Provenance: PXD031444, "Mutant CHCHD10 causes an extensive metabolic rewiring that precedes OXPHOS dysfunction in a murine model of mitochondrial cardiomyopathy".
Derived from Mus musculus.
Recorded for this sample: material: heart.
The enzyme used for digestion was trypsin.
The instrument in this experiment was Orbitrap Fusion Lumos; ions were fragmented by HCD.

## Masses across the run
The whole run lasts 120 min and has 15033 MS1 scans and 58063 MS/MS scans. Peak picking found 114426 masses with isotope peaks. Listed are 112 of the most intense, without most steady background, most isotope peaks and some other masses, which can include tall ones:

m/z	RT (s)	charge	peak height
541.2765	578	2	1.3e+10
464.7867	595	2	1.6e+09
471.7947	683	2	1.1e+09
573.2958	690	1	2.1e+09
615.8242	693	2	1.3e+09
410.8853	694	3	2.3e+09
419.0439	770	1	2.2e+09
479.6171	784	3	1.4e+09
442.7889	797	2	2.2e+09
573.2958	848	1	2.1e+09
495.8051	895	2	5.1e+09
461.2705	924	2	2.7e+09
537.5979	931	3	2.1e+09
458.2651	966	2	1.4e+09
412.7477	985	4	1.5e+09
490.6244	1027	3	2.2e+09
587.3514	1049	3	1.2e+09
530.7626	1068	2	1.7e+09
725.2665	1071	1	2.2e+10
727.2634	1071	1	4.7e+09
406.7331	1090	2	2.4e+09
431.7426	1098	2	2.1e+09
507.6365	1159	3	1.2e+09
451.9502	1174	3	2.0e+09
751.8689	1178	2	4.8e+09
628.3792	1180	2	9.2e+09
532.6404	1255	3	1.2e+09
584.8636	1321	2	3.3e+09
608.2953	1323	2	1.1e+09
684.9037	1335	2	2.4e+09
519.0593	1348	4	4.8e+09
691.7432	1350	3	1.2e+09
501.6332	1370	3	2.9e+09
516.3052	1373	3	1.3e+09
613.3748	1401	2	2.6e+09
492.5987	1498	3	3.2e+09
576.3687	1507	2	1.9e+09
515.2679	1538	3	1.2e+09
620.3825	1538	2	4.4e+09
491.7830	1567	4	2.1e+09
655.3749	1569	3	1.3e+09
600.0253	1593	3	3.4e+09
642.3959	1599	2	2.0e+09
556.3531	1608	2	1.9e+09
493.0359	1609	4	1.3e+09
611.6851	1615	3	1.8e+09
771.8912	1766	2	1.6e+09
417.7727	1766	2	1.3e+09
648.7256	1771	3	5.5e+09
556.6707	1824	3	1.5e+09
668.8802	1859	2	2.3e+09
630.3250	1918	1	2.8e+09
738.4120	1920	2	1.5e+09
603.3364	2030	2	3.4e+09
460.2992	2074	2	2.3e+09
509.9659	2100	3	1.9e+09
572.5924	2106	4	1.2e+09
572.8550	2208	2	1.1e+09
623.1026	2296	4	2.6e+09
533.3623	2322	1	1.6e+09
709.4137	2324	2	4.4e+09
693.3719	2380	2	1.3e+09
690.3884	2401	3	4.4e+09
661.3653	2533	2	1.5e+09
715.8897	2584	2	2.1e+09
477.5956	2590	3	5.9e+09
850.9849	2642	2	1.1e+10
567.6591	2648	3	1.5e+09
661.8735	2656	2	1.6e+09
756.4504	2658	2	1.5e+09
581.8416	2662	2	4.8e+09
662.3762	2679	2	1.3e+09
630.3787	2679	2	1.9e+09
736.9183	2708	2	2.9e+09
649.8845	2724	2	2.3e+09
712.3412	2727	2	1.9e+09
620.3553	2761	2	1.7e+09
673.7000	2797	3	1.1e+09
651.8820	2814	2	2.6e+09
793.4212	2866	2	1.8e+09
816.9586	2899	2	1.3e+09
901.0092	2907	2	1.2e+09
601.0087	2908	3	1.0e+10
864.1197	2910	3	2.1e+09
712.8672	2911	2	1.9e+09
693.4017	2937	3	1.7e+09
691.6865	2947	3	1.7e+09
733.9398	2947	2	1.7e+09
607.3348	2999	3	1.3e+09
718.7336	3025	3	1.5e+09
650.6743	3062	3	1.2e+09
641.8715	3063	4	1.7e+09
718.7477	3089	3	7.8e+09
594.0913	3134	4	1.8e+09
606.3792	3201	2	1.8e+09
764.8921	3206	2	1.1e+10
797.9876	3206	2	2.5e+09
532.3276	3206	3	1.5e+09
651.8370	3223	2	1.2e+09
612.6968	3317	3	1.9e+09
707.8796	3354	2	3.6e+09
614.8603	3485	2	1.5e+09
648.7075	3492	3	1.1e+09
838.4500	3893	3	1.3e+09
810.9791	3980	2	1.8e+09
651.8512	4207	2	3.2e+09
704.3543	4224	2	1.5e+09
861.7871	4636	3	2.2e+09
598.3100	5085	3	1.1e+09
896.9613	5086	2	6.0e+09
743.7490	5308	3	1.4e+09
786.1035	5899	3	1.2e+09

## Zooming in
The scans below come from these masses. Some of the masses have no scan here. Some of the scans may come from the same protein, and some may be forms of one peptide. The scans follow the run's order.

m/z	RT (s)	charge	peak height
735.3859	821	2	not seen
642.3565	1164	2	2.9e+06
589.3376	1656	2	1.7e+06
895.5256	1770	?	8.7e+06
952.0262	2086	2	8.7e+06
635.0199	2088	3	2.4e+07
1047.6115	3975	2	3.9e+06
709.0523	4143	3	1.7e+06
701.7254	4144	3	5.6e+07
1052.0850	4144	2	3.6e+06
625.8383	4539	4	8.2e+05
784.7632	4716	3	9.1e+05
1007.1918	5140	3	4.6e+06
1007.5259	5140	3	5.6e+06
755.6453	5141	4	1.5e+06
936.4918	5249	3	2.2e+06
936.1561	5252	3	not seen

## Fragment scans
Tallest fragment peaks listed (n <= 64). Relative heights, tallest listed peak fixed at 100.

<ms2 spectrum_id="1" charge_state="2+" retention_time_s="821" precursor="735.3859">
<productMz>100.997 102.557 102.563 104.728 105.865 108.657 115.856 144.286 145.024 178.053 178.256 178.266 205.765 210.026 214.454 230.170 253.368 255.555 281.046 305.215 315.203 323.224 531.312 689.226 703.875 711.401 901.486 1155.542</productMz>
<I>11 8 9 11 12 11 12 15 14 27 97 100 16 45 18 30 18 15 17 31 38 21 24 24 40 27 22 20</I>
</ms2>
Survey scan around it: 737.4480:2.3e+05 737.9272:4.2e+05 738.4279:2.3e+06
Top hit: unidentified

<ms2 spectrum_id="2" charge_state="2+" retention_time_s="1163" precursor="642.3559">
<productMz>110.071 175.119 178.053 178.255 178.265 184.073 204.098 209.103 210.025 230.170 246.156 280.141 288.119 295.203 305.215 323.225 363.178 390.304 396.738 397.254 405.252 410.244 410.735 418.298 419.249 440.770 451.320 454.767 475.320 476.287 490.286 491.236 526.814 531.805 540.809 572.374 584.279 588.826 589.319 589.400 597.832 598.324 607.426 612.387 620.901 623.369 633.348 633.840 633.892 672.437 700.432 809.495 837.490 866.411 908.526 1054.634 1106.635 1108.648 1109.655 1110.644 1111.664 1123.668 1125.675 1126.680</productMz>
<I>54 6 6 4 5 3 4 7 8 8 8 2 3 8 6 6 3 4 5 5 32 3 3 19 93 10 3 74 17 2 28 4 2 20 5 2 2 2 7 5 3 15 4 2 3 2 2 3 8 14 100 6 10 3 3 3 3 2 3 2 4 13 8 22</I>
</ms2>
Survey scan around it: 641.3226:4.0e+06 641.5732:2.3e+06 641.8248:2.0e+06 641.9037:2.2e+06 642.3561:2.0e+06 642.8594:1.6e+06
Top hit: (tmtpro)-IGPQHAATNA
Probability correct: 99%
Fragment matches: 110.071 imm. H; 204.098 y2; 209.103 internal-HA; 280.141 internal-HAA; 288.119 y3-NH3; 305.215 whole tag; 363.178 internal-PQH; 390.304 a1; 410.244 b5-H2O^2; 410.735 b5-NH3^2; 418.298 b1; 419.249 b5^2; 454.767 b6^2; 475.320 b2; 490.286 b7^2; 531.805 b8-H2O^2; 540.809 b8^2; 572.374 b3; 584.279 y6; 588.826 b9-H2O^2; 589.319 b9-NH3^2; 597.832 b9^2; 633.348 precursor-H2O^2; 633.840 precursor-NH3^2; 672.437 a4; 700.432 b4; 809.495 a5; 837.490 b5; 866.411 y9; 908.526 b6

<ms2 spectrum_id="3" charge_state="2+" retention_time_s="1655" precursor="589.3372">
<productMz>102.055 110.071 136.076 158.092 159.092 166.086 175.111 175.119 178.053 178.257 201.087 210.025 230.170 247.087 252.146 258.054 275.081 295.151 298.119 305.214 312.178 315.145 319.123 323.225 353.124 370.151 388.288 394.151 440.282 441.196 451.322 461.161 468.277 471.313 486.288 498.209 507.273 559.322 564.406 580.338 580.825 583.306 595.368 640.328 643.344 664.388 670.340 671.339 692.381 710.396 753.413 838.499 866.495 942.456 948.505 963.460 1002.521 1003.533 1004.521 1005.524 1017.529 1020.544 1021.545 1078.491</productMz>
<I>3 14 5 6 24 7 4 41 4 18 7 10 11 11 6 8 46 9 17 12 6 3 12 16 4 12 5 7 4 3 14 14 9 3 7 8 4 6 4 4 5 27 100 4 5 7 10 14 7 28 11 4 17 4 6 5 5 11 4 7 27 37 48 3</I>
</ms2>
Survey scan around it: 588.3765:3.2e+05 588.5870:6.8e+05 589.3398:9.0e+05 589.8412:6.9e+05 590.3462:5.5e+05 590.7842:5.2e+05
Top hit: (tmtpro)-YN(deam)GLIHR
Probability correct: 99%
Fragment matches: 110.071 imm. H; 136.076 imm. Y; 158.092 y1-NH3; 175.119 y1; 295.151 y2-NH3; 305.214 whole tag; 312.178 y2; 440.282 a1; 468.277 b1; 580.338 precursor-H2O^2; 580.825 precursor-NH3^2; 583.306 b2; 595.368 y5; 640.328 b3; 710.396 y6; 753.413 b4; 838.499 a5; 866.495 b5

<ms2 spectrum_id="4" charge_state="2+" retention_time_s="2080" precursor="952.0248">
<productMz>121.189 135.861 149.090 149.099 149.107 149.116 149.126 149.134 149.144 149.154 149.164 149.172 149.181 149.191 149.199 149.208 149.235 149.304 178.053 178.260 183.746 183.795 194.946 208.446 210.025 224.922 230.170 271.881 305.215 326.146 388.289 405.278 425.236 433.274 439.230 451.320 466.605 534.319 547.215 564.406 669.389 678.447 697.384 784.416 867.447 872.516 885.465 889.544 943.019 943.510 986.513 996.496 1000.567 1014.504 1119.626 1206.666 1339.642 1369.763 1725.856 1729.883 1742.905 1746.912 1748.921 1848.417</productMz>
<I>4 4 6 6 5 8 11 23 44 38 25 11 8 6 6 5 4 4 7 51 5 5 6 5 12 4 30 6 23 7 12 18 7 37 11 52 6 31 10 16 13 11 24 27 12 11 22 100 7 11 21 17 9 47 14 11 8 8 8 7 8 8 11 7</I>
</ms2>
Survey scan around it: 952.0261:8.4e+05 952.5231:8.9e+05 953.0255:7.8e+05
Top hit: (tmtpro)-QTYSTEPNNLK(tmtpro)
Probability correct: 99%
Fragment matches: 305.215 whole tag; 326.146 internal-PNN; 405.278 a1; 433.274 b1; 439.230 internal-PNNL; 451.320 y1; 534.319 b2; 564.406 y2; 669.389 a3; 678.447 y3; 697.384 b3; 784.416 b4; 867.447 b5-H2O; 872.516 y5-NH3; 885.465 b5; 889.544 y5; 943.019 precursor-H2O^2; 943.510 precursor-NH3^2; 986.513 a6; 996.496 b6-H2O; 1000.567 y6-H2O; 1014.504 b6; 1119.626 y7; 1206.666 y8; 1339.642 b9

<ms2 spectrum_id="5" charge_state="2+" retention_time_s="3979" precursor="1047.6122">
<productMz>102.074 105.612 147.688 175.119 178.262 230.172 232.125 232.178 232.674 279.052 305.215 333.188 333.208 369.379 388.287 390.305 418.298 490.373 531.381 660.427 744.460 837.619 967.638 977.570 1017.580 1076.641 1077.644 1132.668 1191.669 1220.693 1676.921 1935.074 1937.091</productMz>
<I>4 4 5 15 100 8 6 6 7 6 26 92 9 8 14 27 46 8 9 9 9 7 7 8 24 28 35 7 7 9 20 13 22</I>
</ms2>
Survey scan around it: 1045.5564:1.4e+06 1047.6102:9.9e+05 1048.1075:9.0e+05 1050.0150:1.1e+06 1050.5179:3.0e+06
Top hit: (tmtpro)-IIEELDVK(tmtpro)PDGTR via the M+1 peak
Probability correct: 99%
Fragment matches: 175.119 y1; 305.215 whole tag; 333.188 y3; 390.305 a1; 418.298 b1; 531.381 b2; 660.427 b3; 744.460 internal-DVK(tmtpro)P; 977.570 y6; 1017.580 b6; 1076.641 y7; 1077.644 y7 iso1; 1191.669 y8

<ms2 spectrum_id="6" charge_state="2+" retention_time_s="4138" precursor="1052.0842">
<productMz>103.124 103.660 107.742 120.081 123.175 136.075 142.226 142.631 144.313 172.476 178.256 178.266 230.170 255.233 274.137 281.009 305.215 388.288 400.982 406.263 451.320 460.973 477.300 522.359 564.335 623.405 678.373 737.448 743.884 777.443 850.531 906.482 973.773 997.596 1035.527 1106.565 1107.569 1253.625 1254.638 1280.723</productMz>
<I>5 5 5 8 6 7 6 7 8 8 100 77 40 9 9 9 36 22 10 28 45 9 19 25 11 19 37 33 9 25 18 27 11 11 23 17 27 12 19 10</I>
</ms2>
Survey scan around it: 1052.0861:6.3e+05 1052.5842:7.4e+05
Top hit: (tmtpro)-TASNVEEAFINTAK(tmtpro)
Probability correct: 99%
Fragment matches: 120.081 imm. F; 305.215 whole tag; 406.263 b1; 451.320 y1; 477.300 b2; 522.359 y2; 564.335 b3; 623.405 y3; 678.373 b4; 737.448 y4; 777.443 b5; 850.531 y5; 906.482 b6; 997.596 y6; 1035.527 b7; 1106.565 b8; 1253.625 b9

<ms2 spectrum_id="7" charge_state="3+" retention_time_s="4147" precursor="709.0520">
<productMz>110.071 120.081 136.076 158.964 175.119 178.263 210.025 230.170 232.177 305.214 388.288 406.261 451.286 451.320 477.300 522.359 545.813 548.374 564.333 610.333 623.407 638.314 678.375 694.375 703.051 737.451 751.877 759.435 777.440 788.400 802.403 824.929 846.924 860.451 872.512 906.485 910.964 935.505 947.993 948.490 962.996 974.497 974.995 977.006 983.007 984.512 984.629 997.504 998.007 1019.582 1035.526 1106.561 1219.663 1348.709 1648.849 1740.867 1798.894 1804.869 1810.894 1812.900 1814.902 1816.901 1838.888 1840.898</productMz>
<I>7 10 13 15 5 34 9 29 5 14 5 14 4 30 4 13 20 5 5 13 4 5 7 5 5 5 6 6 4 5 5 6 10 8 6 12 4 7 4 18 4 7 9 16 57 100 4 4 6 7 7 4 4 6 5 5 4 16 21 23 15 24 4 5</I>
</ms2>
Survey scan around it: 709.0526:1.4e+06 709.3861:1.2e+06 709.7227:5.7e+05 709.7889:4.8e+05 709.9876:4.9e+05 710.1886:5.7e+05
Top hit: no confident match

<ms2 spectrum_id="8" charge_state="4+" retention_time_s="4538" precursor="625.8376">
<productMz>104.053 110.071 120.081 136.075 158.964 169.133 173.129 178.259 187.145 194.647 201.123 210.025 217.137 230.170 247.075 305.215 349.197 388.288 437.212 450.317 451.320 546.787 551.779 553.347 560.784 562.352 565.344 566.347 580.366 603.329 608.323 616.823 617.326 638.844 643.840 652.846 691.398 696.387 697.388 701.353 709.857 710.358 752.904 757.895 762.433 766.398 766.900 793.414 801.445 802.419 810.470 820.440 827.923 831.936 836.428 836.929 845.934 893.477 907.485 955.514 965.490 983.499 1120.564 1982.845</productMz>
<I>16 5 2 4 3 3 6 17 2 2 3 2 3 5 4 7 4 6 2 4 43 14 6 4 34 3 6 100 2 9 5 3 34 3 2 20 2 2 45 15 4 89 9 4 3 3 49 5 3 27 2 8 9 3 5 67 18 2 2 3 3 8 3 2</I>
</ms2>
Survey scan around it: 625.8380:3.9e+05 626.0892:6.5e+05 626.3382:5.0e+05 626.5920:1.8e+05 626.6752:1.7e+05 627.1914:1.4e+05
Top hit: EK(tmtpro)EEYHLADLASLMDK(tmtpro)
Probability correct: 99%
Fragment matches: 104.053 imm. M; 110.071 imm. H; 136.075 imm. Y; 173.129 internal-SL-CO; 201.123 internal-SL; 247.075 internal-MD; 305.215 whole tag; 349.197 y3^2; 437.212 internal-HLAD; 451.320 y1; 551.779 b6-H2O^2; 560.784 b6^2; 562.352 b2; 566.347 y2; 608.323 b7-H2O^2; 617.326 b7^2; 643.840 b8-H2O^2; 652.846 b8^2; 691.398 b3; 697.388 y3; 701.353 b9-H2O^2; 710.358 b9^2; 757.895 b10-H2O^2; 766.900 b10^2; 793.414 b11-H2O^2; 802.419 b11^2; 810.470 y4; 820.440 b4; 836.929 b12-H2O^2; 845.934 b12^2; 893.477 b13-H2O^2; 965.490 b5-H2O; 983.499 b5; 1120.564 b6

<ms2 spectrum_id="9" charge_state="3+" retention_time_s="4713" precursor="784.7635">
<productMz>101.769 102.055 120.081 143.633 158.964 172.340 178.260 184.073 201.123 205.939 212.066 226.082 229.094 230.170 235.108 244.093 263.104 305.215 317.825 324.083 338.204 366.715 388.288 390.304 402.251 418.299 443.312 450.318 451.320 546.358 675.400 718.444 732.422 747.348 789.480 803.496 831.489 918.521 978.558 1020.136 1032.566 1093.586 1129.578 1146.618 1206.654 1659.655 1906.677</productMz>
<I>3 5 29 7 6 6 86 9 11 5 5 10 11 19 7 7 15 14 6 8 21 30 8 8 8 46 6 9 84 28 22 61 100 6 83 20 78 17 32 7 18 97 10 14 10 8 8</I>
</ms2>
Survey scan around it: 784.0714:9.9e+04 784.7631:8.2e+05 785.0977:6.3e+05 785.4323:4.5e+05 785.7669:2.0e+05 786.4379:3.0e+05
Top hit: (tmtpro)-IQEGVFDINNEAN(-nh3)GIK(tmtpro)
Probability correct: 70%
Other contenders: none of these (30%)
Fragment matches: 102.055 imm. E; 120.081 imm. F; 226.082 internal-AN(-nh3)G; 229.094 internal-NN; 235.108 internal-FD-CO; 244.093 internal-NE; 263.104 internal-FD; 305.215 whole tag; 390.304 a1; 418.299 b1; 451.320 y1; 546.358 b2; 675.400 b3; 718.444 y4; 732.422 b4; 789.480 y5; 803.496 a5; 831.489 b5; 918.521 y6; 978.558 b6; 1032.566 y7; 1093.586 b7; 1129.578 y8-NH3; 1146.618 y8

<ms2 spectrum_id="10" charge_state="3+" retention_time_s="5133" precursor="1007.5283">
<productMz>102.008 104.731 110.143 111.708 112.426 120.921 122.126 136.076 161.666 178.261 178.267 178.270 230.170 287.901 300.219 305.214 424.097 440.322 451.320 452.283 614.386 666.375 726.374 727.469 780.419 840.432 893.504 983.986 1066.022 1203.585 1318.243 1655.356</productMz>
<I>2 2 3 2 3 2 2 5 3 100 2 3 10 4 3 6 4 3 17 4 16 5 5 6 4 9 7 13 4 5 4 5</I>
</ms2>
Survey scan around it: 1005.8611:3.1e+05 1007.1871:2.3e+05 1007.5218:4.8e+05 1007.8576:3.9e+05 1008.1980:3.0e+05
Top hit: (tmtpro)-FVDNIASREDLDSAEYYLYK(tmtpro) via the M+1 peak
Probability correct: 99%
Fragment matches: 136.076 imm. Y; 305.214 whole tag; 451.320 y1; 452.283 b1; 614.386 y2; 666.375 b3; 726.374 b10^2; 727.469 y3; 780.419 b4; 840.432 b12^2; 893.504 b5; 983.986 b15^2; 1203.585 b18^2

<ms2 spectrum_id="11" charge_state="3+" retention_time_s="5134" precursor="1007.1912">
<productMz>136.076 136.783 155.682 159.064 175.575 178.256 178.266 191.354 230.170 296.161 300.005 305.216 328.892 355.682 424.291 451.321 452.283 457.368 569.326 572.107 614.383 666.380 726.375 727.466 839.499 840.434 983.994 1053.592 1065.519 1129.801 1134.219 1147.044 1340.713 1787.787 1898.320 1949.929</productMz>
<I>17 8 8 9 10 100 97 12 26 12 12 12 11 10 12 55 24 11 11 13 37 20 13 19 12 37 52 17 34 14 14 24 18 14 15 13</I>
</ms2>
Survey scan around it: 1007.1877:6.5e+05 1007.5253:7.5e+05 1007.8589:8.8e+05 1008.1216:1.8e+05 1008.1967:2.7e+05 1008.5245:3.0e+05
Top hit: (tmtpro)-FVDNIASREDLDSAEYYLYK(tmtpro)
Probability correct: 90%
Fragment matches: 136.076 imm. Y; 305.216 whole tag; 424.291 a1; 451.321 y1; 452.283 b1; 614.383 y2; 666.380 b3; 726.375 b10^2; 727.466 y3; 840.434 b12^2; 983.994 b15^2; 1053.592 y5; 1065.519 b16^2; 1147.044 b17^2; 1340.713 y8; 1949.929 b15-NH3

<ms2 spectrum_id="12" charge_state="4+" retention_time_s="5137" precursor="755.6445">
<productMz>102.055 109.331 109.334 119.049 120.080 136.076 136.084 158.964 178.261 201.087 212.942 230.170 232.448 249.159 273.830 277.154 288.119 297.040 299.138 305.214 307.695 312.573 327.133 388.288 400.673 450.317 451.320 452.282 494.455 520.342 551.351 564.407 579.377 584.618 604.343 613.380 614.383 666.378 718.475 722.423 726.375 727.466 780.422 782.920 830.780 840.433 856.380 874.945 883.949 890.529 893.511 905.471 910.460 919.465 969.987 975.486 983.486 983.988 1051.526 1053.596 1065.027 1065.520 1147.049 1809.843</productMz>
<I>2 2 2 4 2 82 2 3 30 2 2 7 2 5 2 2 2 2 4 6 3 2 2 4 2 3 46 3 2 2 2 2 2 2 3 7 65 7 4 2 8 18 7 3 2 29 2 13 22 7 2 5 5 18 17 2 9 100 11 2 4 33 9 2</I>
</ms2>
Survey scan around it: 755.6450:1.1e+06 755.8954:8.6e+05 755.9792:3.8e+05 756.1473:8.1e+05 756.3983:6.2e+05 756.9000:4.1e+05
Same neutral mass as scan 11, at another charge and at about the same time. Shared peaks include scan 11's b12^2, b15^2, b16^2, b17^2, y1, y2, y3 and y5.
Top hit: (tmtpro)-FVDNIASREDLDSAEYYLYK(tmtpro)
Probability correct: 99%
Fragment matches: 102.055 imm. E; 120.080 imm. F; 136.076 imm. Y; 201.087 internal-AE; 249.159 internal-YL-CO; 277.154 internal-YL; 288.119 internal-SAE; 299.138 internal-YY-CO; 305.214 whole tag; 307.695 y2^2; 327.133 internal-YY; 451.320 y1; 452.282 b1; 551.351 b2; 604.343 b8^2; 614.383 y2; 666.378 b3; 726.375 b10^2; 727.466 y3; 780.422 b4; 782.920 b11^2; 840.433 b12^2; 874.945 b13-H2O^2; 883.949 b13^2; 890.529 y4; 893.511 b5; 910.460 b14-H2O^2; 919.465 b14^2; 983.988 b15^2; 1053.596 y5; 1065.520 b16^2; 1147.049 b17^2

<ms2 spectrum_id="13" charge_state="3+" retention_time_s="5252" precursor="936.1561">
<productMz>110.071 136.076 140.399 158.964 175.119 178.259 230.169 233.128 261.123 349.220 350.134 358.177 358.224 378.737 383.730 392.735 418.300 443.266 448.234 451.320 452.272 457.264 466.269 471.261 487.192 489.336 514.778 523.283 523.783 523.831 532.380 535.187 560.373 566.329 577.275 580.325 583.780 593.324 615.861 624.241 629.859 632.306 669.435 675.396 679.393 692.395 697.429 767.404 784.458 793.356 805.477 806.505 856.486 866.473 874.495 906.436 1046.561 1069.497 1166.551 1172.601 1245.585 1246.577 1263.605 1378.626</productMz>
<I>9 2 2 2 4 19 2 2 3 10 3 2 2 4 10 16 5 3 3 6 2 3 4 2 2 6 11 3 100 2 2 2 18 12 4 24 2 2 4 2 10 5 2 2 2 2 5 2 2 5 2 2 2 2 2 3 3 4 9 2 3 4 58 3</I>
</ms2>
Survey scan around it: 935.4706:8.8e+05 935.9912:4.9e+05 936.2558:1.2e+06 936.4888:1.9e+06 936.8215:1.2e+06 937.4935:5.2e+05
Top hit: (tmtpro)-IAAHSFDLVVADPPYLSEEC(cam)LR
Probability correct: 99%
Fragment matches: 110.071 imm. H; 136.076 imm. Y; 175.119 y1; 233.128 internal-PY-CO; 261.123 internal-PY; 349.220 b4^2; 350.134 internal-SFD; 358.177 internal-PPY; 383.730 b5-H2O^2; 392.735 b5^2; 418.300 b1; 448.234 y3; 457.264 b6-H2O^2; 466.269 b6^2; 471.261 internal-PPYL; 487.192 internal-HSFD; 489.336 b2; 514.778 b7-H2O^2; 523.783 b7^2; 532.380 a3; 560.373 b3; 577.275 y4; 580.325 b8^2; 583.780 y9^2; 629.859 b9^2; 632.306 y10^2; 669.435 a4; 679.393 b10^2; 697.429 b4; 784.458 b5; 793.356 y6; 906.436 y7; 1046.561 b7; 1069.497 y8; 1166.551 y9; 1245.585 y10-H2O; 1246.577 y10-NH3; 1263.605 y10; 1378.626 y11

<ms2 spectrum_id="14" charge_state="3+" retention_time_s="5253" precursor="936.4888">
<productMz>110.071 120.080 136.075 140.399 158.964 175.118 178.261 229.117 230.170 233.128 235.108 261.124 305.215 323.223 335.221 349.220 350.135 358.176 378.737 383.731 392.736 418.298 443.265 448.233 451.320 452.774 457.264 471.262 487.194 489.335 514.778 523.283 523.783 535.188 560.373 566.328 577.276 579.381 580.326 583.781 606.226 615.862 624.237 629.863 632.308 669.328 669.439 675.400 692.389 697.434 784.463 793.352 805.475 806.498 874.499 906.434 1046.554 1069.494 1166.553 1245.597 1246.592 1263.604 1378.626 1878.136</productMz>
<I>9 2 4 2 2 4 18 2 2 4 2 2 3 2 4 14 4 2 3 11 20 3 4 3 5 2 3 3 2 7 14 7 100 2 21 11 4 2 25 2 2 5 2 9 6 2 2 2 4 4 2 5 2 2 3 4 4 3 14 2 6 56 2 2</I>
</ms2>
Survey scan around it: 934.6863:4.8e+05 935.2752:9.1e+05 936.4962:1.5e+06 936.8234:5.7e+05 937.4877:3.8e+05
Top hit: (tmtpro)-IAAHSFDLVVADPPYLSEEC(cam)LR via the M+1 peak
Probability correct: 99%
Fragment matches: 110.071 imm. H; 120.080 imm. F; 136.075 imm. Y; 175.118 y1; 229.117 internal-DL; 233.128 internal-PY-CO; 235.108 internal-SF; 261.124 internal-PY; 305.215 whole tag; 349.220 b4^2; 350.135 internal-SFD; 358.176 internal-PPY; 383.731 b5-H2O^2; 392.736 b5^2; 418.298 b1; 448.233 y3; 457.264 b6-H2O^2; 471.262 internal-PPYL; 487.194 internal-HSFD; 489.335 b2; 514.778 b7-H2O^2; 523.783 b7^2; 560.373 b3; 577.276 y4; 580.326 b8^2; 583.781 y9^2; 629.863 b9^2; 632.308 y10^2; 669.439 a4; 697.434 b4; 784.463 b5; 793.352 y6; 906.434 y7; 1046.554 b7; 1069.494 y8; 1166.553 y9; 1245.597 y10-H2O; 1246.592 y10-H2O iso1; 1263.604 y10; 1378.626 y11

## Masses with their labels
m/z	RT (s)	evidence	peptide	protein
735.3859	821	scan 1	no label	-
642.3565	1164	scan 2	(tmtpro)-IGPQHAATNA	Rab2a
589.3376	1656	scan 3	(tmtpro)-YN(deam)GLIHR	Rpl28
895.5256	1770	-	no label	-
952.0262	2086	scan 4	(tmtpro)-QTYSTEPNNLK(tmtpro)	Rpl28
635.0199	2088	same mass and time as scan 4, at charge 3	(tmtpro)-QTYSTEPNNLK(tmtpro)	Rpl28
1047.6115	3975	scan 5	(tmtpro)-IIEELDVK(tmtpro)PDGTR via the M+1 peak	Col6a3
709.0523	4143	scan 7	no label	-
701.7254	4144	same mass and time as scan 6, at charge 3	(tmtpro)-TASNVEEAFINTAK(tmtpro)	Rab2a
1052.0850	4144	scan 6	(tmtpro)-TASNVEEAFINTAK(tmtpro)	Rab2a
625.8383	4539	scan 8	EK(tmtpro)EEYHLADLASLMDK(tmtpro)	Mrps27
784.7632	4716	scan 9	(tmtpro)-IQEGVFDINNEAN(-nh3)GIK(tmtpro) (uncertain)	Rab2a, if the peptide is right
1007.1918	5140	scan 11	(tmtpro)-FVDNIASREDLDSAEYYLYK(tmtpro)	Mrps27
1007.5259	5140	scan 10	(tmtpro)-FVDNIASREDLDSAEYYLYK(tmtpro) via the M+1 peak	Mrps27
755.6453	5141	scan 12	(tmtpro)-FVDNIASREDLDSAEYYLYK(tmtpro)	Mrps27
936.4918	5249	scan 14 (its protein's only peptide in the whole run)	(tmtpro)-IAAHSFDLVVADPPYLSEEC(cam)LR via the M+1 peak	Eef1akmt1 (rests on one peptide)
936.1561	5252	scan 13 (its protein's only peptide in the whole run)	(tmtpro)-IAAHSFDLVVADPPYLSEEC(cam)LR	Eef1akmt1 (rests on one peptide)

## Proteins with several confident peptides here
- Scans 2 and 6: 2 peptides of Ras-related protein Rab-2A (Rab2a, P53994). These scans cover residues 152-165 and 187-196 of its 212 residues. Scan 9 may belong here too.
- Scans 3 and 4: 2 peptides of Large ribosomal subunit protein eL28 (Rpl28, P41105). These scans cover residues 23-33 and 40-46 of its 137 residues.
- Scans 8, 10, 11 and 12: 2 peptides of Small ribosomal subunit protein mS27 (Mrps27, Q8BK72). These scans cover residues 44-59 and 75-94 of its 415 residues.